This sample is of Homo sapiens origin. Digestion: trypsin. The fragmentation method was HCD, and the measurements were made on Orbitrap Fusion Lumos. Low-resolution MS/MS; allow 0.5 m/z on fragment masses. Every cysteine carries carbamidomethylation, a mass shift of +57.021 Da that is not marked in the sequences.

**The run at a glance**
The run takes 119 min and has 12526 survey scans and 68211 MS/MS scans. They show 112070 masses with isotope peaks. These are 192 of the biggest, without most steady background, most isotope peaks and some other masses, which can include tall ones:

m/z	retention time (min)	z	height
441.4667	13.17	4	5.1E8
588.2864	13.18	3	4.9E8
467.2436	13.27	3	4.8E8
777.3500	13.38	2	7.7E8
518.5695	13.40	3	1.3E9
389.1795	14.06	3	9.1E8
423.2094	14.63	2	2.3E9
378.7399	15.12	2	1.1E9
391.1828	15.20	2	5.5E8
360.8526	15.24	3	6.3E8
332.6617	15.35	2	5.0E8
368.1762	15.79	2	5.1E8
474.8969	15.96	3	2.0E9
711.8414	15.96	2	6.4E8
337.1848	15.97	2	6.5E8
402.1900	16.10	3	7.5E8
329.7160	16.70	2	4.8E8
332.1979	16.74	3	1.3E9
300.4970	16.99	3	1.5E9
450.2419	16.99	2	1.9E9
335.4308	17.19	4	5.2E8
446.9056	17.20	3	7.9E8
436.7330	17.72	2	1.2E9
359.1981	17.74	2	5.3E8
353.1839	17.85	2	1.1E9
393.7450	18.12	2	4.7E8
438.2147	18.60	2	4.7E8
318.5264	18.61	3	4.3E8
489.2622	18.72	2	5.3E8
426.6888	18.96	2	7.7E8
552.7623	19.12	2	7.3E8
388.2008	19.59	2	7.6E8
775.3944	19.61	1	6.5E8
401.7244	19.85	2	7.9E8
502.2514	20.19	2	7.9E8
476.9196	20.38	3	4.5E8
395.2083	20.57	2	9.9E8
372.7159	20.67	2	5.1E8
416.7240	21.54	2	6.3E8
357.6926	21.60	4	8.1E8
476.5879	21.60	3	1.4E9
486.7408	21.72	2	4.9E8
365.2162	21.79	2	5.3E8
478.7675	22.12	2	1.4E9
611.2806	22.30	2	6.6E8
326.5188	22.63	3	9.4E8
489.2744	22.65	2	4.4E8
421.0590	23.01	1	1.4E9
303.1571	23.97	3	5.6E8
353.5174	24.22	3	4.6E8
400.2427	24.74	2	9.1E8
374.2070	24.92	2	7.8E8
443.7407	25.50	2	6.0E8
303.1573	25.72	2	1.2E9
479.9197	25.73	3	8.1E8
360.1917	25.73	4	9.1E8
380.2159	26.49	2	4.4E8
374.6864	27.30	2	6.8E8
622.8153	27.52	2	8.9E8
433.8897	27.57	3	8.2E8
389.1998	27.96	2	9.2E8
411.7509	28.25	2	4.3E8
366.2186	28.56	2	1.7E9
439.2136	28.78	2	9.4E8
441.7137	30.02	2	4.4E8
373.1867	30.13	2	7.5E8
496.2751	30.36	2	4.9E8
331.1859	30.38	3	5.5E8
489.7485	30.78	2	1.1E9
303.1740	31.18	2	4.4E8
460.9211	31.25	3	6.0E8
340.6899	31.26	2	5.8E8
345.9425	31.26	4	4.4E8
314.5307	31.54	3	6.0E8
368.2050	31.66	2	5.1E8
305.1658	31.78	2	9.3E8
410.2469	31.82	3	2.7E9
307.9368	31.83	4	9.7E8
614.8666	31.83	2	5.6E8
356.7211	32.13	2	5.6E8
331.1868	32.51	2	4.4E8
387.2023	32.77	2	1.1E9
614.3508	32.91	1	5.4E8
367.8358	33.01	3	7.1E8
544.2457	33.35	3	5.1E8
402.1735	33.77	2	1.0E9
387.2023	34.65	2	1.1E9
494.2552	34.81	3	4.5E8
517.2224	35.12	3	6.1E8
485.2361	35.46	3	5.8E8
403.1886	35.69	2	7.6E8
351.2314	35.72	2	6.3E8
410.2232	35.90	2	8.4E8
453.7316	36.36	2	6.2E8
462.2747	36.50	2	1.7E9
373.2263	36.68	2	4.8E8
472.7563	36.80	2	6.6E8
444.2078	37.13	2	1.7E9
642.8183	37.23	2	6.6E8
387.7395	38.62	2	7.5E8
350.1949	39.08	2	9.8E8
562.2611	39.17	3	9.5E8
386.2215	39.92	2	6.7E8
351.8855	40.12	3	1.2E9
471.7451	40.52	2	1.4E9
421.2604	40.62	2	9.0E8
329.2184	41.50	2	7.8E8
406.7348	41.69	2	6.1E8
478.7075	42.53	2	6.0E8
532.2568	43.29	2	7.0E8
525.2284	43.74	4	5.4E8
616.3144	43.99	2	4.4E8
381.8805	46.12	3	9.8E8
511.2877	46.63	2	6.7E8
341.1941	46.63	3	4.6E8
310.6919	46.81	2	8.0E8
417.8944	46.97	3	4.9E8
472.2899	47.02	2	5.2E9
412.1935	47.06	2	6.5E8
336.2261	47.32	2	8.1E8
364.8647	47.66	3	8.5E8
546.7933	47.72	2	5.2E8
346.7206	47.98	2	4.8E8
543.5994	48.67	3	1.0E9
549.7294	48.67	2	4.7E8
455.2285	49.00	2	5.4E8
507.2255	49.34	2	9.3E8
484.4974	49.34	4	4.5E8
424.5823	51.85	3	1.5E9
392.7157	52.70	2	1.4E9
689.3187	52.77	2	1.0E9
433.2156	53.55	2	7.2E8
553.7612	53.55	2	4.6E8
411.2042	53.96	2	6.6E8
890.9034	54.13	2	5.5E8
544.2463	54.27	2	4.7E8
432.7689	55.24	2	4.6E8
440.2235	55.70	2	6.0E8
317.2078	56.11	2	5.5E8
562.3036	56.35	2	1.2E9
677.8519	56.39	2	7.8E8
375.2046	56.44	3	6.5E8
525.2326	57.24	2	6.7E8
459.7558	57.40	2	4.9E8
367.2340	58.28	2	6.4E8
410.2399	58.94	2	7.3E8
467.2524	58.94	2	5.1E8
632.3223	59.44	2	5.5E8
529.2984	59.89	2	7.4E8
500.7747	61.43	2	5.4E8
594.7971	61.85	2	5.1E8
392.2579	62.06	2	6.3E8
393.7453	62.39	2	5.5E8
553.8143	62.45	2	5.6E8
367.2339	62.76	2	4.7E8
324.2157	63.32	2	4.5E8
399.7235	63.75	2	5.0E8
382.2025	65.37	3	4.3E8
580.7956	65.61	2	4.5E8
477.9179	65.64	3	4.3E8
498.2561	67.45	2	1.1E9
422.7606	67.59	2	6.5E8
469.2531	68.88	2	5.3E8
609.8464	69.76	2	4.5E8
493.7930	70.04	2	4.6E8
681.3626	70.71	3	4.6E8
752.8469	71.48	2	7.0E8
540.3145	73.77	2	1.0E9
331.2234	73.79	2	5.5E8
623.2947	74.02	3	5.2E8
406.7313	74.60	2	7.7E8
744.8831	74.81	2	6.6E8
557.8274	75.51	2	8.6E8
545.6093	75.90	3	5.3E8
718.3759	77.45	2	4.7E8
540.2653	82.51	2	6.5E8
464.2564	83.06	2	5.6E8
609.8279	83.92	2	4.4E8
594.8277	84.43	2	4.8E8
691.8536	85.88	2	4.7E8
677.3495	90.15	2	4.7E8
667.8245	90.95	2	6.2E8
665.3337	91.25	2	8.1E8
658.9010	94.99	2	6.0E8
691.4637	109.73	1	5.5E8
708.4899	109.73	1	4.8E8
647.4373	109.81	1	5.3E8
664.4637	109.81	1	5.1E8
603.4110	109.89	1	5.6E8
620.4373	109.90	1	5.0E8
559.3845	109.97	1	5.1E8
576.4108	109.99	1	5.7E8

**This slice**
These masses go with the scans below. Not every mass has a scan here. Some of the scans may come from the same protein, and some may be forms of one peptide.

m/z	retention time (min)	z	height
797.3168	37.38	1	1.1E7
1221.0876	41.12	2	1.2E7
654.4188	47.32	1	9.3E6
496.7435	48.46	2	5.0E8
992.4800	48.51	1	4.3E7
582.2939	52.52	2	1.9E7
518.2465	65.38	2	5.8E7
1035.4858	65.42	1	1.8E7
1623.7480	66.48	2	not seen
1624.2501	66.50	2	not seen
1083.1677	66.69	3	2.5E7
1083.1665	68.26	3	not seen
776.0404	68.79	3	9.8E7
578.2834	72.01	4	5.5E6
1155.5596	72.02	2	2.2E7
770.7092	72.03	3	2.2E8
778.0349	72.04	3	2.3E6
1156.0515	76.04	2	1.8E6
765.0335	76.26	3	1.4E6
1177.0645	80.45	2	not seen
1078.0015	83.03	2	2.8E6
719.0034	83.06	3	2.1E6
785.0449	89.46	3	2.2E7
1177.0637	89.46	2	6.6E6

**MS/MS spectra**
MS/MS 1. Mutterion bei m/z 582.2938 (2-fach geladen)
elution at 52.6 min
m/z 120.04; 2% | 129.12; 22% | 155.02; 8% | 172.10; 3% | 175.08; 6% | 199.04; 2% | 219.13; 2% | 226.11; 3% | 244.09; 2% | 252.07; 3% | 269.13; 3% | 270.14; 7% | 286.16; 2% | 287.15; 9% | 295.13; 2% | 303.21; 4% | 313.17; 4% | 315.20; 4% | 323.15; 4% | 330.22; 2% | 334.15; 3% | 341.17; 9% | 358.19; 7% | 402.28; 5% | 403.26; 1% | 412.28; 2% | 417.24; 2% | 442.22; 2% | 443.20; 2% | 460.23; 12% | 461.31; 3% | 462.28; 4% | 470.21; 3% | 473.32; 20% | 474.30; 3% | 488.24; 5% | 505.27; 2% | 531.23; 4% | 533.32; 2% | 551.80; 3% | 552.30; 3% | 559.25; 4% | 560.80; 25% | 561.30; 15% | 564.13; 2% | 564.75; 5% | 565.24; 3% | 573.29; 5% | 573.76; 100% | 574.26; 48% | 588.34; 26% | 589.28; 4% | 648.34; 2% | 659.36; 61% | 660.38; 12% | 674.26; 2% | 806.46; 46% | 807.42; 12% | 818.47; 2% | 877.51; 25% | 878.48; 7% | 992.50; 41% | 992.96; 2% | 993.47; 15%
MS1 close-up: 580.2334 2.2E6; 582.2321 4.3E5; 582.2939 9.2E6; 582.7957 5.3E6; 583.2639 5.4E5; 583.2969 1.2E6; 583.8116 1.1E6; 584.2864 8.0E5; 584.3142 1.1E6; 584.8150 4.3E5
Proposed peptide: [+43.0058]-KDAFADAVQR, 85%
Protein: Far upstream element-binding protein 2 (KHSRP, Q92945)
Peaks accounted for:
m/z 120.04; 2% Imm-F | 129.12; 22% n/a | 155.02; 8% n/a | 172.10; 3% b1 | 175.08; 6% y1 | 199.04; 2% n/a | 219.13; 2% n/a | 226.11; 3% n/a | 244.09; 2% n/a | 252.07; 3% n/a | 269.13; 3% b2-H2O | 270.14; 7% b2-NH3 | 286.16; 2% n/a | 287.15; 9% b2 | 295.13; 2% n/a | 303.21; 4% y2 | 313.17; 4% n/a | 315.20; 4% n/a | 323.15; 4% n/a | 330.22; 2% a3 | 334.15; 3% n/a | 341.17; 9% b3-NH3 | 358.19; 7% b3 | 402.28; 5% y3 | 403.26; 1% y3 isotope | 412.28; 2% n/a | 417.24; 2% n/a | 442.22; 2% n/a | 443.20; 2% n/a | 460.23; 12% n/a | 461.31; 3% n/a | 462.28; 4% n/a | 470.21; 3% n/a | 473.32; 20% y4 | 474.30; 3% y4 isotope | 488.24; 5% b4-NH3 | 505.27; 2% b4 | 531.23; 4% n/a | 533.32; 2% n/a | 551.80; 3% n/a | 552.30; 3% n/a | 559.25; 4% b5-NH3 | 560.80; 25% n/a | 561.30; 15% n/a | 564.13; 2% n/a | 564.75; 5% n/a | 565.24; 3% n/a | 573.29; 5% n/a | 573.76; 100% precursor-H2O++ | 574.26; 48% precursor-NH3++ | 588.34; 26% y5 | 589.28; 4% y5 isotope | 648.34; 2% n/a | 659.36; 61% y6 | 660.38; 12% y6 isotope | 674.26; 2% b6-NH3 | 806.46; 46% y7 | 807.42; 12% y7 isotope | 818.47; 2% n/a | 877.51; 25% y8 | 878.48; 7% y8 isotope | 992.50; 41% y9 | 992.96; 2% n/a | 993.47; 15% n/a

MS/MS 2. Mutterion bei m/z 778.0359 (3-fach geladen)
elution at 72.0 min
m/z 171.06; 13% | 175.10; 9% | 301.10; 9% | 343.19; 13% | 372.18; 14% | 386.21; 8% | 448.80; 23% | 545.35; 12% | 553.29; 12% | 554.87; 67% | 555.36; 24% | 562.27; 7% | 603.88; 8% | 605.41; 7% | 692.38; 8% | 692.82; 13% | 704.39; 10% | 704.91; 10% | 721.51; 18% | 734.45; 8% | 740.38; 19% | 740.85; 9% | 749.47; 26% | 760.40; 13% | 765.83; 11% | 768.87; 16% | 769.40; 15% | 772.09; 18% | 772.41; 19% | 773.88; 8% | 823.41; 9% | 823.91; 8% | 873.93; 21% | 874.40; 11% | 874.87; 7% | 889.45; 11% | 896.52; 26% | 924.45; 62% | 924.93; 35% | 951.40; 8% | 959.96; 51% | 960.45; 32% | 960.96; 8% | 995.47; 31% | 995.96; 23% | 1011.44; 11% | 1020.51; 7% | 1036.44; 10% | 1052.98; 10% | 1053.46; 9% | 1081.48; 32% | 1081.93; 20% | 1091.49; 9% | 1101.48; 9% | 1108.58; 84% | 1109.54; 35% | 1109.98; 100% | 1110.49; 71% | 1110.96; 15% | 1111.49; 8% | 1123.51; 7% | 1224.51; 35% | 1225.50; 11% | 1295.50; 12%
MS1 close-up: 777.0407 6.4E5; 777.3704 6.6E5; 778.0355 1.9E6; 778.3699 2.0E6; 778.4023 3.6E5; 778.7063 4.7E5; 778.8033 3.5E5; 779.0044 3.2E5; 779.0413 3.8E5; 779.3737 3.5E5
Proposed peptide: no peptide assigned

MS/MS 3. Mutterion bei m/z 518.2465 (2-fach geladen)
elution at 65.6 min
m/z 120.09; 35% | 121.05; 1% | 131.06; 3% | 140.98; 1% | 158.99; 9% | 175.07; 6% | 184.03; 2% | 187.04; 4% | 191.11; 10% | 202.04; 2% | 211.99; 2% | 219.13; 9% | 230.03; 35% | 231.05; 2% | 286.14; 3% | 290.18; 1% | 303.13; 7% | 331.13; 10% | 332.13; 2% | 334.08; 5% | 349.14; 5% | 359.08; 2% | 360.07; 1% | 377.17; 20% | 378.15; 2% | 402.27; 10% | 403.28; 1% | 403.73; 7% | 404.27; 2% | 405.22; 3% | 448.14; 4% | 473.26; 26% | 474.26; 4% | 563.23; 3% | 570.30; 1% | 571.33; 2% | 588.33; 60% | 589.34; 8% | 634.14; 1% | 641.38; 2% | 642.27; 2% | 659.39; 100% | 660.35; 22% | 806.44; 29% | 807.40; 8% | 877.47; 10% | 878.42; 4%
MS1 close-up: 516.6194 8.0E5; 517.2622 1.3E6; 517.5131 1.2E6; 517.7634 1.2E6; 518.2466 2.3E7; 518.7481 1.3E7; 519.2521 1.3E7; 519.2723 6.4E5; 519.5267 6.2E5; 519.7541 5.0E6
Relative to scan 1, this peptide measures about 128.09 Da lighter. The peaks in common include scan 1's y1, y2, y3, y4, y5, y6, y7 and y8. Moved by the same mass: that scan's b2 to 158.99 (b1 here), b3 to 230.03 (b2 here), b4 to 377.17 (b3 here).
Proposed peptide: [+43.0058]-DAFADAVQR, 85%
Protein: Far upstream element-binding protein 2 (KHSRP, Q92945)
Peaks accounted for:
m/z 120.09; 35% Imm-F | 121.05; 1% n/a | 131.06; 3% a1 | 140.98; 1% n/a | 158.99; 9% b1 | 175.07; 6% y1 | 184.03; 2% n/a | 187.04; 4% n/a | 191.11; 10% n/a | 202.04; 2% a2 | 211.99; 2% b2-H2O | 219.13; 9% n/a | 230.03; 35% b2 | 231.05; 2% n/a | 286.14; 3% y2-NH3 | 290.18; 1% n/a | 303.13; 7% y2 | 331.13; 10% n/a | 332.13; 2% n/a | 334.08; 5% n/a | 349.14; 5% a3 | 359.08; 2% b3-H2O | 360.07; 1% n/a | 377.17; 20% b3 | 378.15; 2% b3 isotope | 402.27; 10% y3 | 403.28; 1% y3 isotope | 403.73; 7% y7++ | 404.27; 2% n/a | 405.22; 3% n/a | 448.14; 4% b4 | 473.26; 26% y4 | 474.26; 4% y4 isotope | 563.23; 3% b5 | 570.30; 1% y5-H2O | 571.33; 2% y5-NH3 | 588.33; 60% y5 | 589.34; 8% y5 isotope | 634.14; 1% n/a | 641.38; 2% y6-H2O | 642.27; 2% n/a | 659.39; 100% y6 | 660.35; 22% y6 isotope | 806.44; 29% y7 | 807.40; 8% y7 isotope | 877.47; 10% y8 | 878.42; 4% y8 isotope

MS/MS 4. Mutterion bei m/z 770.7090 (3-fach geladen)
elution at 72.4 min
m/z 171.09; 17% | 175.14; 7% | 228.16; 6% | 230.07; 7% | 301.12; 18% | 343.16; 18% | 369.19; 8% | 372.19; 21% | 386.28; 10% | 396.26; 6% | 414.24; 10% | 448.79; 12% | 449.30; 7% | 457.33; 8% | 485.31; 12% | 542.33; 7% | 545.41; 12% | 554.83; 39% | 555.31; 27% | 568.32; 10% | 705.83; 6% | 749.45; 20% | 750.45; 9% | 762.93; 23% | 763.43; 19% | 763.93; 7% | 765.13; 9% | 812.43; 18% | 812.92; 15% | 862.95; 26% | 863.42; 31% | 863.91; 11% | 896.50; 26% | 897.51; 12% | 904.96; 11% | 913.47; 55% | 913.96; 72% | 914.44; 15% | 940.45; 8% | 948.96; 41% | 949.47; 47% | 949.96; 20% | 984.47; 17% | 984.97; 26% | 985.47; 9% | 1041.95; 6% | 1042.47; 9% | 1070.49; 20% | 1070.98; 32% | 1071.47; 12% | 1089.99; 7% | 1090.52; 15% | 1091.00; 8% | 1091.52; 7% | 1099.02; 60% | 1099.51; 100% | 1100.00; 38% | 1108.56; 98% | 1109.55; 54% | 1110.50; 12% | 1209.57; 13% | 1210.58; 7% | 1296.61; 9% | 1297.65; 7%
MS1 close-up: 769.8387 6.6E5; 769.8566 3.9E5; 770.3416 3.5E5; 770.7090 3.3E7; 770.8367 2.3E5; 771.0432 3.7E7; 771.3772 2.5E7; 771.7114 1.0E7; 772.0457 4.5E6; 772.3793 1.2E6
Proposed peptide: IGGDAATTVNNSTPDFGFGGQKR, 99%
Protein: Far upstream element-binding protein 2 (KHSRP, Q92945)
Peaks accounted for:
m/z 171.09; 17% b2 | 175.14; 7% y1 | 228.16; 6% b3 | 230.07; 7% n/a | 301.12; 18% n/a | 343.16; 18% b4 | 369.19; 8% n/a | 372.19; 21% n/a | 386.28; 10% a5 | 396.26; 6% b5-H2O | 414.24; 10% b5 | 448.79; 12% y8++ | 449.30; 7% n/a | 457.33; 8% a6 | 485.31; 12% b6 | 542.33; 7% n/a | 545.41; 12% y5 | 554.83; 39% y10++ | 555.31; 27% n/a | 568.32; 10% b7-H2O | 705.83; 6% y13++ | 749.45; 20% y7 | 750.45; 9% y7 isotope | 762.93; 23% y14++ | 763.43; 19% n/a | 763.93; 7% n/a | 765.13; 9% n/a | 812.43; 18% y15++ | 812.92; 15% n/a | 862.95; 26% y16++ | 863.42; 31% n/a | 863.91; 11% n/a | 896.50; 26% y8 | 897.51; 12% y8 isotope | 904.96; 11% n/a | 913.47; 55% y17++ | 913.96; 72% n/a | 914.44; 15% n/a | 940.45; 8% n/a | 948.96; 41% y18++ | 949.47; 47% n/a | 949.96; 20% n/a | 984.47; 17% n/a | 984.97; 26% y19++ | 985.47; 9% n/a | 1041.95; 6% n/a | 1042.47; 9% y20++ | 1070.49; 20% n/a | 1070.98; 32% y21++ | 1071.47; 12% n/a | 1089.99; 7% y22-H2O++ | 1090.52; 15% n/a | 1091.00; 8% n/a | 1091.52; 7% n/a | 1099.02; 60% n/a | 1099.51; 100% y22++ | 1100.00; 38% n/a | 1108.56; 98% y10 | 1109.55; 54% y10 isotope | 1110.50; 12% n/a | 1209.57; 13% y11 | 1210.58; 7% y11 isotope | 1296.61; 9% y12 | 1297.65; 7% y12 isotope

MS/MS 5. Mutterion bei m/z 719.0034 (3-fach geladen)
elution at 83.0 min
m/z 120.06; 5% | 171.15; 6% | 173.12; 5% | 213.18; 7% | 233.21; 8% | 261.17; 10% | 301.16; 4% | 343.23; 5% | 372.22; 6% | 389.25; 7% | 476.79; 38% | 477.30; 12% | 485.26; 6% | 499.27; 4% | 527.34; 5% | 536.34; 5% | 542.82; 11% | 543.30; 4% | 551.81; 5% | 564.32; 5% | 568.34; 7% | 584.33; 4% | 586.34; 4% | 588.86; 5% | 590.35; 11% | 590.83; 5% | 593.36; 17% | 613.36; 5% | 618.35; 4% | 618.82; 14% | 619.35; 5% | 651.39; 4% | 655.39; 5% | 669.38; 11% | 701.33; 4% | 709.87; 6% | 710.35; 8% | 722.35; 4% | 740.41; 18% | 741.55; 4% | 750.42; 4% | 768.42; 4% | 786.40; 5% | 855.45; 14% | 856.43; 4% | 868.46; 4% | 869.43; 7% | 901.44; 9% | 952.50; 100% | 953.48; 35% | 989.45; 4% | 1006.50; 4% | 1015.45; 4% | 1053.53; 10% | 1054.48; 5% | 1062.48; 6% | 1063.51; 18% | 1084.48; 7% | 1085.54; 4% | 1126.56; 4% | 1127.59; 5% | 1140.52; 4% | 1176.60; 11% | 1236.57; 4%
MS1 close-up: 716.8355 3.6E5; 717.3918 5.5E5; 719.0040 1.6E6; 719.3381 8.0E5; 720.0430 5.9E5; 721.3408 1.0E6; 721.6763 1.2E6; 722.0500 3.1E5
Compared with scan 4, this peptide measures about 155.12 Da lighter. Shared peaks include that scan's b2, b4 and b6. Moved by the same mass, divided by the ion's charge: that scan's y10++ to 476.79 (y9++ here).
Proposed peptide: IGGDAATTVN[+0.9840]NSTPDFGFGGQK, 85%; or IGGDAATTVNN[+0.9840]STPDFGFGGQK, 10%
Protein: Far upstream element-binding protein 2 (KHSRP, Q92945)
Peaks accounted for, assuming the first:
m/z 120.06; 5% Imm-F | 171.15; 6% b2 | 173.12; 5% n/a | 213.18; 7% n/a | 233.21; 8% n/a | 261.17; 10% n/a | 301.16; 4% n/a | 343.23; 5% b4 | 372.22; 6% y4-NH3 | 389.25; 7% y4 | 476.79; 38% y9++ | 477.30; 12% n/a | 485.26; 6% b6 | 499.27; 4% b11-H2O++ | 527.34; 5% y10++ | 536.34; 5% y5 | 542.82; 11% b12-H2O++ | 543.30; 4% n/a | 551.81; 5% b12++ | 564.32; 5% n/a | 568.34; 7% b7-H2O | 584.33; 4% n/a | 586.34; 4% b7 | 588.86; 5% n/a | 590.35; 11% n/a | 590.83; 5% n/a | 593.36; 17% y6 | 613.36; 5% n/a | 618.35; 4% n/a | 618.82; 14% y12-H2O++ | 619.35; 5% n/a | 651.39; 4% n/a | 655.39; 5% n/a | 669.38; 11% b8-H2O | 701.33; 4% n/a | 709.87; 6% n/a | 710.35; 8% n/a | 722.35; 4% y7-H2O | 740.41; 18% y7 | 741.55; 4% y7 isotope | 750.42; 4% n/a | 768.42; 4% b9-H2O | 786.40; 5% b9 | 855.45; 14% y8 | 856.43; 4% y8 isotope | 868.46; 4% n/a | 869.43; 7% n/a | 901.44; 9% b10 | 952.50; 100% y9 | 953.48; 35% y9 isotope | 989.45; 4% n/a | 1006.50; 4% n/a | 1015.45; 4% b11 | 1053.53; 10% y10 | 1054.48; 5% y10 isotope | 1062.48; 6% n/a | 1063.51; 18% n/a | 1084.48; 7% b12-H2O | 1085.54; 4% n/a | 1126.56; 4% n/a | 1127.59; 5% n/a | 1140.52; 4% y11 | 1176.60; 11% n/a | 1236.57; 4% y12-H2O

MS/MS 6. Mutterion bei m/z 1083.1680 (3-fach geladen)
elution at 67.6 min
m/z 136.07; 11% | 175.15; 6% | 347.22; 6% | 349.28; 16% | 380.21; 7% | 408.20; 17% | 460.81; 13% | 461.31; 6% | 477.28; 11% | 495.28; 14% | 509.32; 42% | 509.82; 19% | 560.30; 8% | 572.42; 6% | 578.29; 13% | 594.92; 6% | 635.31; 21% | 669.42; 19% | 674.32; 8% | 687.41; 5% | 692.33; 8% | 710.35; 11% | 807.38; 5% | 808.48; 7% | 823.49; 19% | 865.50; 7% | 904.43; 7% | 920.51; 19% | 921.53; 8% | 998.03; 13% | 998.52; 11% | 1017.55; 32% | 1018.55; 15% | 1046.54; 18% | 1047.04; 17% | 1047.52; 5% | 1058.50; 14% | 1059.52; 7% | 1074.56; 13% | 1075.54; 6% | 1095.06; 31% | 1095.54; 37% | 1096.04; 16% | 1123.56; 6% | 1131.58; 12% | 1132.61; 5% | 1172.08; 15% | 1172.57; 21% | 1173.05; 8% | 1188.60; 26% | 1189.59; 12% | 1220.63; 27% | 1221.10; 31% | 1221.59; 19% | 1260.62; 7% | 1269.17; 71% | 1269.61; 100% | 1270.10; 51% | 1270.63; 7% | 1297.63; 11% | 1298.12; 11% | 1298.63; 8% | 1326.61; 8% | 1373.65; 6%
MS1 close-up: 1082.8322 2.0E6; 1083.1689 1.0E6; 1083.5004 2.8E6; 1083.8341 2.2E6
Proposed peptide: [+43.0058]-SDYSTGGPPPGPPPPAGGGGGAGGAGGGPPPGPPGAGDR, 40%
Protein: Far upstream element-binding protein 2 (KHSRP, Q92945), if the peptide is right
Peaks accounted for:
m/z 136.07; 11% Imm-Y | 175.15; 6% y1 | 347.22; 6% y3 | 349.28; 16% n/a | 380.21; 7% n/a | 408.20; 17% n/a | 460.81; 13% y10++ | 461.31; 6% n/a | 477.28; 11% n/a | 495.28; 14% n/a | 509.32; 42% y11++ | 509.82; 19% n/a | 560.30; 8% n/a | 572.42; 6% y6 | 578.29; 13% n/a | 594.92; 6% y14++ | 635.31; 21% n/a | 669.42; 19% y7 | 674.32; 8% n/a | 687.41; 5% y17++ | 692.33; 8% n/a | 710.35; 11% n/a | 807.38; 5% n/a | 808.48; 7% n/a | 823.49; 19% y9 | 865.50; 7% n/a | 904.43; 7% n/a | 920.51; 19% y10 | 921.53; 8% y10 isotope | 998.03; 13% y26++ | 998.52; 11% n/a | 1017.55; 32% y11 | 1018.55; 15% y11 isotope | 1046.54; 18% y27++ | 1047.04; 17% n/a | 1047.52; 5% n/a | 1058.50; 14% n/a | 1059.52; 7% n/a | 1074.56; 13% y12 | 1075.54; 6% y12 isotope | 1095.06; 31% y28++ | 1095.54; 37% n/a | 1096.04; 16% n/a | 1123.56; 6% y29++ | 1131.58; 12% y13 | 1132.61; 5% y13 isotope | 1172.08; 15% y30++ | 1172.57; 21% n/a | 1173.05; 8% n/a | 1188.60; 26% y14 | 1189.59; 12% y14 isotope | 1220.63; 27% y31++ | 1221.10; 31% n/a | 1221.59; 19% n/a | 1260.62; 7% n/a | 1269.17; 71% n/a | 1269.61; 100% y32++ | 1270.10; 51% n/a | 1270.63; 7% n/a | 1297.63; 11% n/a | 1298.12; 11% y33++ | 1298.63; 8% n/a | 1326.61; 8% y34++ | 1373.65; 6% y17

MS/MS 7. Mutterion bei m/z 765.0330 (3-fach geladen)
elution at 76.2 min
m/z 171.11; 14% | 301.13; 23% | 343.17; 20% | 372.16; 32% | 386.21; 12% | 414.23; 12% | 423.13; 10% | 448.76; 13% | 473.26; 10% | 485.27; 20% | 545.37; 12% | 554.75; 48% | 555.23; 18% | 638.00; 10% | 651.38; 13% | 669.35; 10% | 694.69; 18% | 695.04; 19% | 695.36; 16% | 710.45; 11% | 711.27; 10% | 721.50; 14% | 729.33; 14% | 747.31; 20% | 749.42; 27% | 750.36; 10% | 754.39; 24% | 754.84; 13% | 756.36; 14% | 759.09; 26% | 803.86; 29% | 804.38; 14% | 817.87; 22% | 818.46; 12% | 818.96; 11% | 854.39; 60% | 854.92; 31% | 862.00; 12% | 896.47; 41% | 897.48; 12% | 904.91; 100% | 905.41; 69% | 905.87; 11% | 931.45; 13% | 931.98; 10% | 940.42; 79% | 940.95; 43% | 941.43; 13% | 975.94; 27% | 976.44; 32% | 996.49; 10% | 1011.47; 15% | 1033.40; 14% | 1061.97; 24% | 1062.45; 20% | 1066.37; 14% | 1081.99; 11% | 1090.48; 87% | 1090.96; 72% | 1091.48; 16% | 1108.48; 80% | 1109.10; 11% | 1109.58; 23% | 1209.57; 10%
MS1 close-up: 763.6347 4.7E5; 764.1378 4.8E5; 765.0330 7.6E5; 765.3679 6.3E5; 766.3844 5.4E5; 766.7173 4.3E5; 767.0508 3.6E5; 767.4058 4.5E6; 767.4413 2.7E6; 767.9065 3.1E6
Proposed peptide: IGGDAATTVN[-17.0265]NSTPDFGFGGQKR, 35%; or IGGDAATTVNN[-17.0265]STPDFGFGGQKR, 35%
Protein: Far upstream element-binding protein 2 (KHSRP, Q92945), if the peptide is right
Peaks accounted for, assuming the first:
m/z 171.11; 14% b2 | 301.13; 23% n/a | 343.17; 20% b4 | 372.16; 32% n/a | 386.21; 12% a5 | 414.23; 12% b5 | 423.13; 10% n/a | 448.76; 13% y8++ | 473.26; 10% n/a | 485.27; 20% b6 | 545.37; 12% y5 | 554.75; 48% y10++ | 555.23; 18% n/a | 638.00; 10% n/a | 651.38; 13% n/a | 669.35; 10% b8-H2O | 694.69; 18% n/a | 695.04; 19% n/a | 695.36; 16% n/a | 710.45; 11% n/a | 711.27; 10% n/a | 721.50; 14% n/a | 729.33; 14% n/a | 747.31; 20% n/a | 749.42; 27% y7 | 750.36; 10% y7 isotope | 754.39; 24% y14++ | 754.84; 13% n/a | 756.36; 14% n/a | 759.09; 26% precursor-H2O+++ | 803.86; 29% y15++ | 804.38; 14% n/a | 817.87; 22% n/a | 818.46; 12% n/a | 818.96; 11% n/a | 854.39; 60% y16++ | 854.92; 31% n/a | 862.00; 12% n/a | 896.47; 41% y8 | 897.48; 12% y8 isotope | 904.91; 100% y17++ | 905.41; 69% n/a | 905.87; 11% n/a | 931.45; 13% n/a | 931.98; 10% n/a | 940.42; 79% y18++ | 940.95; 43% n/a | 941.43; 13% n/a | 975.94; 27% n/a | 976.44; 32% y19++ | 996.49; 10% n/a | 1011.47; 15% y9 | 1033.40; 14% y20++ | 1061.97; 24% y21++ | 1062.45; 20% n/a | 1066.37; 14% n/a | 1081.99; 11% n/a | 1090.48; 87% y22++ | 1090.96; 72% n/a | 1091.48; 16% n/a | 1108.48; 80% y10 | 1109.10; 11% n/a | 1109.58; 23% n/a | 1209.57; 10% y11

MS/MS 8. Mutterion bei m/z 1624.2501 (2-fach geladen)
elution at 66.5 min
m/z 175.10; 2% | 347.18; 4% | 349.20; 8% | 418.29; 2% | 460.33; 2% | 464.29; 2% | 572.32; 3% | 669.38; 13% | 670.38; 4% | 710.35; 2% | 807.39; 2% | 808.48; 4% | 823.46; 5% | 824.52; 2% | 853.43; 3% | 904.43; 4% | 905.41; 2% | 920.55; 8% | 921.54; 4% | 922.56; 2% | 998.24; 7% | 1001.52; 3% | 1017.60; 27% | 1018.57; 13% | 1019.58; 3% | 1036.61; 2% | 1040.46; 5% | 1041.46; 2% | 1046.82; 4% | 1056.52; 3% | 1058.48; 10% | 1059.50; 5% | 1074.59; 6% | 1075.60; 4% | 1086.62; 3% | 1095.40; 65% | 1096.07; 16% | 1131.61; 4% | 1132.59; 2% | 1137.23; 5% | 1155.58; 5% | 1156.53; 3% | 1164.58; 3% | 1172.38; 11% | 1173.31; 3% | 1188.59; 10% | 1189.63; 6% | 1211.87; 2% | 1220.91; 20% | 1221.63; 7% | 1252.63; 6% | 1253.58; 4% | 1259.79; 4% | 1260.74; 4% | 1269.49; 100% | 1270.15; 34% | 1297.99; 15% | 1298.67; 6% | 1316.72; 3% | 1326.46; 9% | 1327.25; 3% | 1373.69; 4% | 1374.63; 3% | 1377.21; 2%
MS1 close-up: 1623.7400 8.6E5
Proposed peptide: [+43.0058]-SDYSTGGPPPGPPPPAGGGGGAGGAGGGPPPGPPGAGDR, 70%
Protein: Far upstream element-binding protein 2 (KHSRP, Q92945), if the peptide is right
Peaks accounted for:
m/z 175.10; 2% y1 | 347.18; 4% y3 | 349.20; 8% n/a | 418.29; 2% y4 | 460.33; 2% n/a | 464.29; 2% n/a | 572.32; 3% y6 | 669.38; 13% y7 | 670.38; 4% y7 isotope | 710.35; 2% n/a | 807.39; 2% n/a | 808.48; 4% n/a | 823.46; 5% y9 | 824.52; 2% y9 isotope | 853.43; 3% n/a | 904.43; 4% n/a | 905.41; 2% b9 | 920.55; 8% y10 | 921.54; 4% y10 isotope | 922.56; 2% n/a | 998.24; 7% n/a | 1001.52; 3% n/a | 1017.60; 27% y11 | 1018.57; 13% y11 isotope | 1019.58; 3% n/a | 1036.61; 2% n/a | 1040.46; 5% n/a | 1041.46; 2% b11-H2O | 1046.82; 4% n/a | 1056.52; 3% y12-H2O | 1058.48; 10% n/a | 1059.50; 5% b11 | 1074.59; 6% y12 | 1075.60; 4% y12 isotope | 1086.62; 3% n/a | 1095.40; 65% y28++ | 1096.07; 16% n/a | 1131.61; 4% y13 | 1132.59; 2% y13 isotope | 1137.23; 5% n/a | 1155.58; 5% n/a | 1156.53; 3% b12 | 1164.58; 3% n/a | 1172.38; 11% y30++ | 1173.31; 3% n/a | 1188.59; 10% y14 | 1189.63; 6% y14 isotope | 1211.87; 2% n/a | 1220.91; 20% y31++ | 1221.63; 7% n/a | 1252.63; 6% n/a | 1253.58; 4% b13 | 1259.79; 4% y15 | 1260.74; 4% n/a | 1269.49; 100% y32++ | 1270.15; 34% n/a | 1297.99; 15% y33++ | 1298.67; 6% y16-H2O | 1316.72; 3% y16 | 1326.46; 9% y34++ | 1327.25; 3% n/a | 1373.69; 4% y17 | 1374.63; 3% y17 isotope | 1377.21; 2% n/a

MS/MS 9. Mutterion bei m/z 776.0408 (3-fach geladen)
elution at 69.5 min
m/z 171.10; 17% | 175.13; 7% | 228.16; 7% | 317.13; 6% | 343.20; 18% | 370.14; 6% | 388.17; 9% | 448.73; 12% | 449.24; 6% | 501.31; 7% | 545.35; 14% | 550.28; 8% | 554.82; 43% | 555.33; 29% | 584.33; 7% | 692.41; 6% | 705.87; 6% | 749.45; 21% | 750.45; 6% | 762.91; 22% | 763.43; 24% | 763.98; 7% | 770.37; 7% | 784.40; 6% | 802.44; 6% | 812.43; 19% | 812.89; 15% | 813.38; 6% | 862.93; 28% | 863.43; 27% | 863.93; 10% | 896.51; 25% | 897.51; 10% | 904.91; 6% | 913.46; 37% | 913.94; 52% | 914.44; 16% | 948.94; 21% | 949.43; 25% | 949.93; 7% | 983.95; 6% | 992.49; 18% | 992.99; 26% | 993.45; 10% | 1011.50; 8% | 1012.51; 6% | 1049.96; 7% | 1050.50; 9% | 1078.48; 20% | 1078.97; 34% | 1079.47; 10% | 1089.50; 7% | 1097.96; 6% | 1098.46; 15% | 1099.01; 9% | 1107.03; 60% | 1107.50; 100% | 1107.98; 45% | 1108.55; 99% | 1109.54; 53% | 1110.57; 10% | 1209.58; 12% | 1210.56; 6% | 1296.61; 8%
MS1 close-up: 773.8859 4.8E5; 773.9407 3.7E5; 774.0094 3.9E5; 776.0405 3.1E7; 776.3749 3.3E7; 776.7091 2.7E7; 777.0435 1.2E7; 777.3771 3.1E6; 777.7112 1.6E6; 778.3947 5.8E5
Proposed peptide: none found

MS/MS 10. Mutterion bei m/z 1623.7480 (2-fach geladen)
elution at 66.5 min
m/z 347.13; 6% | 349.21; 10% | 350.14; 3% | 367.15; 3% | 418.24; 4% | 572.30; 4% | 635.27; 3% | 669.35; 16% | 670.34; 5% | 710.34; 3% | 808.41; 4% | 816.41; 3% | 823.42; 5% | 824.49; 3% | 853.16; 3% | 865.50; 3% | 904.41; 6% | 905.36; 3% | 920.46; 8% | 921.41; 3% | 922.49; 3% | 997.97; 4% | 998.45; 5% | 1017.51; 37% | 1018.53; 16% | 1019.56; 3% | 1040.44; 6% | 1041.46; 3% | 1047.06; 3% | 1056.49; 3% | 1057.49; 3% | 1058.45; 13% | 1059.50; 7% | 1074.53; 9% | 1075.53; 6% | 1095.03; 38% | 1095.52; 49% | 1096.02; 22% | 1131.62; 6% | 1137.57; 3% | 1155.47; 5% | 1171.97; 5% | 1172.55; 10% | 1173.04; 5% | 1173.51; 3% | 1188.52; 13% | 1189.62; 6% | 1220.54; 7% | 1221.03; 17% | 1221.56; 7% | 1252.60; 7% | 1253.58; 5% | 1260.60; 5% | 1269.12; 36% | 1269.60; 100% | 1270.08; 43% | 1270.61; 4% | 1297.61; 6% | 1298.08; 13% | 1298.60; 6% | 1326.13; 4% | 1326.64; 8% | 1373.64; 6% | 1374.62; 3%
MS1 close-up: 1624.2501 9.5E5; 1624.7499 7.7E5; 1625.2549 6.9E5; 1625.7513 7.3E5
Proposed peptide: [+42.0106]-SDYSTGGPPPGPPPPAGGGGGAGGAGGGPPPGPPGAGDR, 99%
Protein: Far upstream element-binding protein 2 (KHSRP, Q92945)
Peaks accounted for:
m/z 347.13; 6% y3 | 349.21; 10% n/a | 350.14; 3% n/a | 367.15; 3% n/a | 418.24; 4% y4 | 572.30; 4% y6 | 635.27; 3% b6-H2O | 669.35; 16% y7 | 670.34; 5% y7 isotope | 710.34; 3% b7 | 808.41; 4% y21++ | 816.41; 3% n/a | 823.42; 5% y9 | 824.49; 3% y9 isotope | 853.16; 3% n/a | 865.50; 3% y23++ | 904.41; 6% b9 | 905.36; 3% b9 isotope | 920.46; 8% y10 | 921.41; 3% y10 isotope | 922.49; 3% n/a | 997.97; 4% y26++ | 998.45; 5% n/a | 1017.51; 37% y11 | 1018.53; 16% y11 isotope | 1019.56; 3% n/a | 1040.44; 6% b11-H2O | 1041.46; 3% n/a | 1047.06; 3% n/a | 1056.49; 3% y12-H2O | 1057.49; 3% n/a | 1058.45; 13% b11 | 1059.50; 7% b11 isotope | 1074.53; 9% y12 | 1075.53; 6% y12 isotope | 1095.03; 38% n/a | 1095.52; 49% y28++ | 1096.02; 22% n/a | 1131.62; 6% y13 | 1137.57; 3% b12-H2O | 1155.47; 5% b12 | 1171.97; 5% n/a | 1172.55; 10% y30++ | 1173.04; 5% n/a | 1173.51; 3% n/a | 1188.52; 13% y14 | 1189.62; 6% y14 isotope | 1220.54; 7% n/a | 1221.03; 17% y31++ | 1221.56; 7% n/a | 1252.60; 7% b13 | 1253.58; 5% b13 isotope | 1260.60; 5% n/a | 1269.12; 36% n/a | 1269.60; 100% y32++ | 1270.08; 43% n/a | 1270.61; 4% n/a | 1297.61; 6% n/a | 1298.08; 13% y33++ | 1298.60; 6% n/a | 1326.13; 4% y34++ | 1326.64; 8% n/a | 1373.64; 6% y17 | 1374.62; 3% y17 isotope

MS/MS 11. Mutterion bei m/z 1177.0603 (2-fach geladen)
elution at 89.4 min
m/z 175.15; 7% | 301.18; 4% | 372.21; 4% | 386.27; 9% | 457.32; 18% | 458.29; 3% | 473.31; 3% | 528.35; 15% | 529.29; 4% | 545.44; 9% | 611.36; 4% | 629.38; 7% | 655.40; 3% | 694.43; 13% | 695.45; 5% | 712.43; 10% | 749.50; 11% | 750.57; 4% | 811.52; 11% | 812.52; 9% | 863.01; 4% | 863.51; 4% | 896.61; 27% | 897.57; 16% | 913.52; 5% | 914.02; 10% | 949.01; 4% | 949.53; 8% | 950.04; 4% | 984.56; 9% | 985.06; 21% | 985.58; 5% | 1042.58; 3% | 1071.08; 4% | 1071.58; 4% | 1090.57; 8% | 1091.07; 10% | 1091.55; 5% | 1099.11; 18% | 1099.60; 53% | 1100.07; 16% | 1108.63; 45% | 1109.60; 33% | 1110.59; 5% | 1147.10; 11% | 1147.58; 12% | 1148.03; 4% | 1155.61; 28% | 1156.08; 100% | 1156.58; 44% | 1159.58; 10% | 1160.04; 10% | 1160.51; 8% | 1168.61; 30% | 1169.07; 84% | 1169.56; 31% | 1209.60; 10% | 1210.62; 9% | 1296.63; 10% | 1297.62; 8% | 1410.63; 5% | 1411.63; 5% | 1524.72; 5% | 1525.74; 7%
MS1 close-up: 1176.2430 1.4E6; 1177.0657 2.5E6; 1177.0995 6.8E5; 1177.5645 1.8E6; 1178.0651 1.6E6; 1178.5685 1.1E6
Compared with scan 4, the neutral mass is about 43.00 Da heavier. Recurring here: that scan's y10, y11, y12, y16++, y17++, y18++, y19++ and y22++. Moved by the same mass: scan 4's b4 to 386.27, b5 to 457.32, b6 to 528.35.
Proposed peptide: [+43.0058]-IGGDAATTVNNSTPDFGFGGQKR, 85%
Protein: Far upstream element-binding protein 2 (KHSRP, Q92945)
Peaks accounted for:
m/z 175.15; 7% y1 | 301.18; 4% n/a | 372.21; 4% n/a | 386.27; 9% b4 | 457.32; 18% b5 | 458.29; 3% b5 isotope | 473.31; 3% n/a | 528.35; 15% b6 | 529.29; 4% b6 isotope | 545.44; 9% y5 | 611.36; 4% b7-H2O | 629.38; 7% b7 | 655.40; 3% n/a | 694.43; 13% n/a | 695.45; 5% n/a | 712.43; 10% b8-H2O | 749.50; 11% y7 | 750.57; 4% y7 isotope | 811.52; 11% b9-H2O | 812.52; 9% n/a | 863.01; 4% y16++ | 863.51; 4% n/a | 896.61; 27% y8 | 897.57; 16% y8 isotope | 913.52; 5% y17++ | 914.02; 10% n/a | 949.01; 4% y18++ | 949.53; 8% n/a | 950.04; 4% n/a | 984.56; 9% y19++ | 985.06; 21% n/a | 985.58; 5% n/a | 1042.58; 3% n/a | 1071.08; 4% n/a | 1071.58; 4% n/a | 1090.57; 8% n/a | 1091.07; 10% n/a | 1091.55; 5% n/a | 1099.11; 18% y22++ | 1099.60; 53% n/a | 1100.07; 16% n/a | 1108.63; 45% y10 | 1109.60; 33% y10 isotope | 1110.59; 5% n/a | 1147.10; 11% n/a | 1147.58; 12% n/a | 1148.03; 4% n/a | 1155.61; 28% n/a | 1156.08; 100% n/a | 1156.58; 44% n/a | 1159.58; 10% n/a | 1160.04; 10% n/a | 1160.51; 8% n/a | 1168.61; 30% n/a | 1169.07; 84% n/a | 1169.56; 31% n/a | 1209.60; 10% y11 | 1210.62; 9% y11 isotope | 1296.63; 10% y12 | 1297.62; 8% y12 isotope | 1410.63; 5% y13 | 1411.63; 5% y13 isotope | 1524.72; 5% y14 | 1525.74; 7% n/a

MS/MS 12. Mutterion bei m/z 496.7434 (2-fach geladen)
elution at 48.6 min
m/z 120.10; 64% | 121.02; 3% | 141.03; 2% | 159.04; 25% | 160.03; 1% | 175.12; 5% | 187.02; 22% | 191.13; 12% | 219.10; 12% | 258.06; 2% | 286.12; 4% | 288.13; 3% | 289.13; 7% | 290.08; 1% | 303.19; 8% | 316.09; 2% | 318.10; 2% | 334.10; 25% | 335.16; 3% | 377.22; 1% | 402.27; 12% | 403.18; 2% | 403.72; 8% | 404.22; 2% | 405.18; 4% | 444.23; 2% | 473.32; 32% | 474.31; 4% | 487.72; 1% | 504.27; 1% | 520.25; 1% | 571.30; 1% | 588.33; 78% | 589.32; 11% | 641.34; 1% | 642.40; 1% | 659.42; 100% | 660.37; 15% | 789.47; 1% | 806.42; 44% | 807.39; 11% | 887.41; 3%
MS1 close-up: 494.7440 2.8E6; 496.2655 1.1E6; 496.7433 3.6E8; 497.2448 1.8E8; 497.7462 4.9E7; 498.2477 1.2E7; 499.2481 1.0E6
Compared with scan 3, the neutral mass is about 43.01 Da lighter. The peaks in common include scan 3's y1, y2, y3, y4, y5, y6, y7 and y7++. Shifted by that mass: scan 3's b2 to 187.02, b3 to 334.10, b4 to 405.18, b5 to 520.25.
Proposed peptide: DAFADAVQR, 99%
Protein: Far upstream element-binding protein 2 (KHSRP, Q92945)
Peaks accounted for:
m/z 120.10; 64% Imm-F | 121.02; 3% n/a | 141.03; 2% n/a | 159.04; 25% a2 | 160.03; 1% n/a | 175.12; 5% y1 | 187.02; 22% b2 | 191.13; 12% n/a | 219.10; 12% n/a | 258.06; 2% n/a | 286.12; 4% y2-NH3 | 288.13; 3% n/a | 289.13; 7% n/a | 290.08; 1% n/a | 303.19; 8% y2 | 316.09; 2% b3-H2O | 318.10; 2% n/a | 334.10; 25% b3 | 335.16; 3% n/a | 377.22; 1% n/a | 402.27; 12% y3 | 403.18; 2% y3 isotope | 403.72; 8% y7++ | 404.22; 2% n/a | 405.18; 4% b4 | 444.23; 2% n/a | 473.32; 32% y4 | 474.31; 4% y4 isotope | 487.72; 1% n/a | 504.27; 1% n/a | 520.25; 1% b5 | 571.30; 1% n/a | 588.33; 78% y5 | 589.32; 11% y5 isotope | 641.34; 1% y6-H2O | 642.40; 1% n/a | 659.42; 100% y6 | 660.37; 15% y6 isotope | 789.47; 1% n/a | 806.42; 44% y7 | 807.39; 11% y7 isotope | 887.41; 3% n/a

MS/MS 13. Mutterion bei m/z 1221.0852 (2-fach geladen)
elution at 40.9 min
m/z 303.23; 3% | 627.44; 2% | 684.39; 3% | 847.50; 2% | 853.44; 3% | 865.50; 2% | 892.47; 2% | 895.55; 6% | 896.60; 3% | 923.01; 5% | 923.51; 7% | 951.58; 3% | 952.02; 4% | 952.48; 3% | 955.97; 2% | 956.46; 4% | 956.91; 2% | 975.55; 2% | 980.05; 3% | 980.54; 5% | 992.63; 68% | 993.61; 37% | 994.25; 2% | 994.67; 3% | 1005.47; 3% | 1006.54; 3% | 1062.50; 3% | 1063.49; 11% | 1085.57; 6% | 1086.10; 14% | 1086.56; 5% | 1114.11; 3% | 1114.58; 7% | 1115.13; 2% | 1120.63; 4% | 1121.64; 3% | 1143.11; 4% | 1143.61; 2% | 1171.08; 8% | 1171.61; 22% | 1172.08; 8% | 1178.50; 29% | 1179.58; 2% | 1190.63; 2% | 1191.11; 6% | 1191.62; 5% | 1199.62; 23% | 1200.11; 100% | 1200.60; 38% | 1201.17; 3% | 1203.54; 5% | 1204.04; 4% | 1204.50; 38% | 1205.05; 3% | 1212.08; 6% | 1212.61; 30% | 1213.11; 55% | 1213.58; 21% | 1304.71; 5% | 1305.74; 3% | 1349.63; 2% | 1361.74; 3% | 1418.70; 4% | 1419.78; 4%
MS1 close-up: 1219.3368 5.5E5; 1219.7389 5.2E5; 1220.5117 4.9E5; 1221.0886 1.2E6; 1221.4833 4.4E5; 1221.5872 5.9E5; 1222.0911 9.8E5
Proposed peptide: [+43.0058]-GGGGPGGGGPGGGSAGGPSQPPGGGGPGIRK, 65%
Protein: Far upstream element-binding protein 2 (KHSRP, Q92945), if the peptide is right
Peaks accounted for:
m/z 303.23; 3% y2 | 627.44; 2% y6 | 684.39; 3% y7 | 847.50; 2% n/a | 853.44; 3% n/a | 865.50; 2% n/a | 892.47; 2% n/a | 895.55; 6% y10 | 896.60; 3% y10 isotope | 923.01; 5% y22++ | 923.51; 7% n/a | 951.58; 3% y23++ | 952.02; 4% n/a | 952.48; 3% n/a | 955.97; 2% n/a | 956.46; 4% n/a | 956.91; 2% n/a | 975.55; 2% y11-NH3 | 980.05; 3% y24++ | 980.54; 5% n/a | 992.63; 68% y11 | 993.61; 37% y11 isotope | 994.25; 2% n/a | 994.67; 3% n/a | 1005.47; 3% b15-H2O | 1006.54; 3% b15-H2O isotope | 1062.50; 3% b16-H2O | 1063.49; 11% b16-NH3 | 1085.57; 6% y27++ | 1086.10; 14% n/a | 1086.56; 5% n/a | 1114.11; 3% y28++ | 1114.58; 7% n/a | 1115.13; 2% n/a | 1120.63; 4% y12 | 1121.64; 3% y12 isotope | 1143.11; 4% n/a | 1143.61; 2% n/a | 1171.08; 8% y30++ | 1171.61; 22% n/a | 1172.08; 8% n/a | 1178.50; 29% n/a | 1179.58; 2% n/a | 1190.63; 2% y13-NH3 | 1191.11; 6% n/a | 1191.62; 5% n/a | 1199.62; 23% n/a | 1200.11; 100% n/a | 1200.60; 38% n/a | 1201.17; 3% n/a | 1203.54; 5% n/a | 1204.04; 4% n/a | 1204.50; 38% n/a | 1205.05; 3% n/a | 1212.08; 6% n/a | 1212.61; 30% n/a | 1213.11; 55% n/a | 1213.58; 21% n/a | 1304.71; 5% y14 | 1305.74; 3% y14 isotope | 1349.63; 2% n/a | 1361.74; 3% y15 | 1418.70; 4% y16 | 1419.78; 4% y16 isotope

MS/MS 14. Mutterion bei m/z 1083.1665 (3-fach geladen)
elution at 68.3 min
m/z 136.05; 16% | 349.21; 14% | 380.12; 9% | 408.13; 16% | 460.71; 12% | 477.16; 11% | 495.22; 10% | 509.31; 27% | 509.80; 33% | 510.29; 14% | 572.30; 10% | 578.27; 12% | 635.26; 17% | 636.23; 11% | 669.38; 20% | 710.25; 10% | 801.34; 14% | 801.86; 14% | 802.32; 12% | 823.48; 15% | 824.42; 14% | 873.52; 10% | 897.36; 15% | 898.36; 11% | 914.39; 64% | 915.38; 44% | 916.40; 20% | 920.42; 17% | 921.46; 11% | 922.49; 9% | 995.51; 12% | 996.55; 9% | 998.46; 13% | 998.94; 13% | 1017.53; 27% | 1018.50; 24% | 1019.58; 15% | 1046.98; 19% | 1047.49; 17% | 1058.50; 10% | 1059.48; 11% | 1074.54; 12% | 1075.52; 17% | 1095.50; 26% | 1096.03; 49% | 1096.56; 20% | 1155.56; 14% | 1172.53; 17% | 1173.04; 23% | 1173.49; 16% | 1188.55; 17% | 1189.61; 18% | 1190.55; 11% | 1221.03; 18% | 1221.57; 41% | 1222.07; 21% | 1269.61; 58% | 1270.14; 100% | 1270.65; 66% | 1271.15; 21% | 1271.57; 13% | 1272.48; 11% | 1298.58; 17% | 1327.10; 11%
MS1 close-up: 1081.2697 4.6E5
Proposed peptide: none found

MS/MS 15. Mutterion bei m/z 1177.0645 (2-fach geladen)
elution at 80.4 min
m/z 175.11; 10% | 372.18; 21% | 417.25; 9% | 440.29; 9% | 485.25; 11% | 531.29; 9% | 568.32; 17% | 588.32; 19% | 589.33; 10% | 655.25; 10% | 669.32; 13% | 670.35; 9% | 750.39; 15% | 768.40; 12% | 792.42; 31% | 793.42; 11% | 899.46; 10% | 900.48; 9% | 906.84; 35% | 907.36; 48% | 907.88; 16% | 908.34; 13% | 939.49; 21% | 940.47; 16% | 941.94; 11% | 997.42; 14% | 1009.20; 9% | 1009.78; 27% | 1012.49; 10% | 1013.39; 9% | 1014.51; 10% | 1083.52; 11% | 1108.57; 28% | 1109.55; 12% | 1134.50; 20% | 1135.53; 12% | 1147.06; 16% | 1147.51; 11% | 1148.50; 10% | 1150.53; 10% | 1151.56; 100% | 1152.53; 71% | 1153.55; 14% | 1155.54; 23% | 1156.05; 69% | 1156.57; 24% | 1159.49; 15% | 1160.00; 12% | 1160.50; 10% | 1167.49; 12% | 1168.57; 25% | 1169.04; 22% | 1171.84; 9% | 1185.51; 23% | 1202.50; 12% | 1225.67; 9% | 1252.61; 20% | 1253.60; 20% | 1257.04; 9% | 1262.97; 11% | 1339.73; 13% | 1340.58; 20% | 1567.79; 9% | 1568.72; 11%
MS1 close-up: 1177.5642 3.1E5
Compared with scan 4, the neutral mass is about 43.01 Da heavier. Recurring here: that scan's b6 and y1. Moved by the same mass: scan 4's y5 to 588.32, y7 to 792.42, y8 to 939.49, y10 to 1151.56, y11 to 1252.61.
Proposed peptide: IGGDAATTVNNSTPDFGFGGQK[+43.0058]R, 85%
Protein: Far upstream element-binding protein 2 (KHSRP, Q92945)
Peaks accounted for:
m/z 175.11; 10% y1 | 372.18; 21% n/a | 417.25; 9% n/a | 440.29; 9% n/a | 485.25; 11% b6 | 531.29; 9% y4 | 568.32; 17% b7-H2O | 588.32; 19% y5 | 589.33; 10% n/a | 655.25; 10% n/a | 669.32; 13% b8-H2O | 670.35; 9% n/a | 750.39; 15% n/a | 768.40; 12% b9-H2O | 792.42; 31% y7 | 793.42; 11% y7 isotope | 899.46; 10% n/a | 900.48; 9% b10 | 906.84; 35% n/a | 907.36; 48% n/a | 907.88; 16% n/a | 908.34; 13% n/a | 939.49; 21% y8 | 940.47; 16% y8 isotope | 941.94; 11% n/a | 997.42; 14% b11-NH3 | 1009.20; 9% n/a | 1009.78; 27% n/a | 1012.49; 10% n/a | 1013.39; 9% n/a | 1014.51; 10% b11 | 1083.52; 11% b12-H2O | 1108.57; 28% n/a | 1109.55; 12% n/a | 1134.50; 20% y10-NH3 | 1135.53; 12% y10-NH3 isotope | 1147.06; 16% n/a | 1147.51; 11% n/a | 1148.50; 10% n/a | 1150.53; 10% n/a | 1151.56; 100% y10 | 1152.53; 71% y10 isotope | 1153.55; 14% n/a | 1155.54; 23% n/a | 1156.05; 69% n/a | 1156.57; 24% n/a | 1159.49; 15% n/a | 1160.00; 12% n/a | 1160.50; 10% n/a | 1167.49; 12% n/a | 1168.57; 25% n/a | 1169.04; 22% n/a | 1171.84; 9% n/a | 1185.51; 23% b13-NH3 | 1202.50; 12% b13 | 1225.67; 9% n/a | 1252.61; 20% y11 | 1253.60; 20% y11 isotope | 1257.04; 9% n/a | 1262.97; 11% n/a | 1339.73; 13% y12 | 1340.58; 20% n/a | 1567.79; 9% y14 | 1568.72; 11% y14 isotope

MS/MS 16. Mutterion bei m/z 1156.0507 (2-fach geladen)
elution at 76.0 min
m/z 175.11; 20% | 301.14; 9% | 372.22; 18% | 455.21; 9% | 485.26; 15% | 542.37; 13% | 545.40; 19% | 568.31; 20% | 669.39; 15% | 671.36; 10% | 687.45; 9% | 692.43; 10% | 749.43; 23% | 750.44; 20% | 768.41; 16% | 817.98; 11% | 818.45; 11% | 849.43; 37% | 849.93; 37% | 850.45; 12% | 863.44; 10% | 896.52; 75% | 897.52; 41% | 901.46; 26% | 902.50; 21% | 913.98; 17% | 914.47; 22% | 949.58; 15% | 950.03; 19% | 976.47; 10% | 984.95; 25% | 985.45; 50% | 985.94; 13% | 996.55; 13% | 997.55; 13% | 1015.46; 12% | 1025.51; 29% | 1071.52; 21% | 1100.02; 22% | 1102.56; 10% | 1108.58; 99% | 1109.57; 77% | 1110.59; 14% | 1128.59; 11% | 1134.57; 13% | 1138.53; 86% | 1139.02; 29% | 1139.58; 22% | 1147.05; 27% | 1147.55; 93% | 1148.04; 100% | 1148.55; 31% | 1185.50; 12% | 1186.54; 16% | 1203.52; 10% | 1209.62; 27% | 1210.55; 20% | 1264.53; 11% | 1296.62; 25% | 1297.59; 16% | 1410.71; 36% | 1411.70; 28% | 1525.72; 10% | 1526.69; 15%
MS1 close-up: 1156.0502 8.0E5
Relative to scan 4, this peptide measures about 0.98 Da heavier. Shared peaks include scan 4's y5, y7, y8, y10, y11, y12, y16++ and y19++.
Proposed peptide: IGGDAATTVN[+0.9840]NSTPDFGFGGQKR, 90%; or IGGDAATTVNN[+0.9840]STPDFGFGGQKR, 10%
Protein: Far upstream element-binding protein 2 (KHSRP, Q92945)
Peaks accounted for, assuming the first:
m/z 175.11; 20% y1 | 301.14; 9% n/a | 372.22; 18% n/a | 455.21; 9% n/a | 485.26; 15% b6 | 542.37; 13% n/a | 545.40; 19% y5 | 568.31; 20% b7-H2O | 669.39; 15% b8-H2O | 671.36; 10% n/a | 687.45; 9% b8 | 692.43; 10% y6 | 749.43; 23% y7 | 750.44; 20% n/a | 768.41; 16% b9-H2O | 817.98; 11% n/a | 818.45; 11% n/a | 849.43; 37% n/a | 849.93; 37% n/a | 850.45; 12% n/a | 863.44; 10% y16++ | 896.52; 75% y8 | 897.52; 41% y8 isotope | 901.46; 26% b10 | 902.50; 21% n/a | 913.98; 17% y17++ | 914.47; 22% n/a | 949.58; 15% y18++ | 950.03; 19% n/a | 976.47; 10% n/a | 984.95; 25% n/a | 985.45; 50% y19++ | 985.94; 13% n/a | 996.55; 13% n/a | 997.55; 13% n/a | 1015.46; 12% b11 | 1025.51; 29% n/a | 1071.52; 21% n/a | 1100.02; 22% n/a | 1102.56; 10% b12 | 1108.58; 99% y10 | 1109.57; 77% y10 isotope | 1110.59; 14% n/a | 1128.59; 11% n/a | 1134.57; 13% n/a | 1138.53; 86% n/a | 1139.02; 29% n/a | 1139.58; 22% n/a | 1147.05; 27% precursor-H2O++ | 1147.55; 93% n/a | 1148.04; 100% precursor-NH3++ | 1148.55; 31% n/a | 1185.50; 12% b13-H2O | 1186.54; 16% b13-NH3 | 1203.52; 10% b13 | 1209.62; 27% y11 | 1210.55; 20% y11 isotope | 1264.53; 11% n/a | 1296.62; 25% y12 | 1297.59; 16% y12 isotope | 1410.71; 36% y13 | 1411.70; 28% y13 isotope | 1525.72; 10% y14 | 1526.69; 15% n/a

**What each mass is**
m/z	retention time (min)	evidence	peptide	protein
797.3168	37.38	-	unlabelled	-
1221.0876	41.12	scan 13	[+43.0058]-GGGGPGGGGPGGGSAGGPSQPPGGGGPGIRK (uncertain)	KHSRP, if the peptide is right
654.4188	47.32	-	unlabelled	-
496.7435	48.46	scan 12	DAFADAVQR	KHSRP
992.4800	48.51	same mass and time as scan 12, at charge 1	DAFADAVQR	KHSRP
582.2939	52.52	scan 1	[+43.0058]-KDAFADAVQR	KHSRP
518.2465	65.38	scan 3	[+43.0058]-DAFADAVQR	KHSRP
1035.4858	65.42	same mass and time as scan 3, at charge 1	[+43.0058]-DAFADAVQR	KHSRP
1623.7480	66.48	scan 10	[+42.0106]-SDYSTGGPPPGPPPPAGGGGGAGGAGGGPPPGPPGAGDR	KHSRP
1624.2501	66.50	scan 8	[+43.0058]-SDYSTGGPPPGPPPPAGGGGGAGGAGGGPPPGPPGAGDR (uncertain)	KHSRP, if the peptide is right
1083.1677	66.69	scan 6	[+43.0058]-SDYSTGGPPPGPPPPAGGGGGAGGAGGGPPPGPPGAGDR (only a guess)	KHSRP, if the peptide is right
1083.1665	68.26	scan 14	unlabelled	-
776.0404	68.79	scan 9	unlabelled	-
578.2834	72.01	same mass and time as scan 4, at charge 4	IGGDAATTVNNSTPDFGFGGQKR	KHSRP
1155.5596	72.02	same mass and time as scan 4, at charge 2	IGGDAATTVNNSTPDFGFGGQKR	KHSRP
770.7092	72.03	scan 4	IGGDAATTVNNSTPDFGFGGQKR	KHSRP
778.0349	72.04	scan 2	unlabelled	-
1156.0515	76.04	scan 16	IGGDAATTVN[+0.9840]NSTPDFGFGGQKR (site uncertain)	KHSRP
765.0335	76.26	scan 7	IGGDAATTVN[-17.0265]NSTPDFGFGGQKR (only a guess)	KHSRP, if the peptide is right
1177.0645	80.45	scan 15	IGGDAATTVNNSTPDFGFGGQK[+43.0058]R	KHSRP
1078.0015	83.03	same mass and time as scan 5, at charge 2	IGGDAATTVN[+0.9840]NSTPDFGFGGQK (site uncertain)	KHSRP
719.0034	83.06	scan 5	IGGDAATTVN[+0.9840]NSTPDFGFGGQK (site uncertain)	KHSRP
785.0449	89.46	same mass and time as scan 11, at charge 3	[+43.0058]-IGGDAATTVNNSTPDFGFGGQKR	KHSRP
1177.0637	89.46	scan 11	[+43.0058]-IGGDAATTVNNSTPDFGFGGQKR	KHSRP

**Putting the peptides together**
- Scans 1, 3, 4, 5, 10, 11, 12, 15 and 16: 5 peptides of Far upstream element-binding protein 2 (KHSRP, Q92945). These scans cover residues 2-40, 71-80 and 88-110 of its 711 residues. Scans 6, 7, 8 and 13 may belong here too.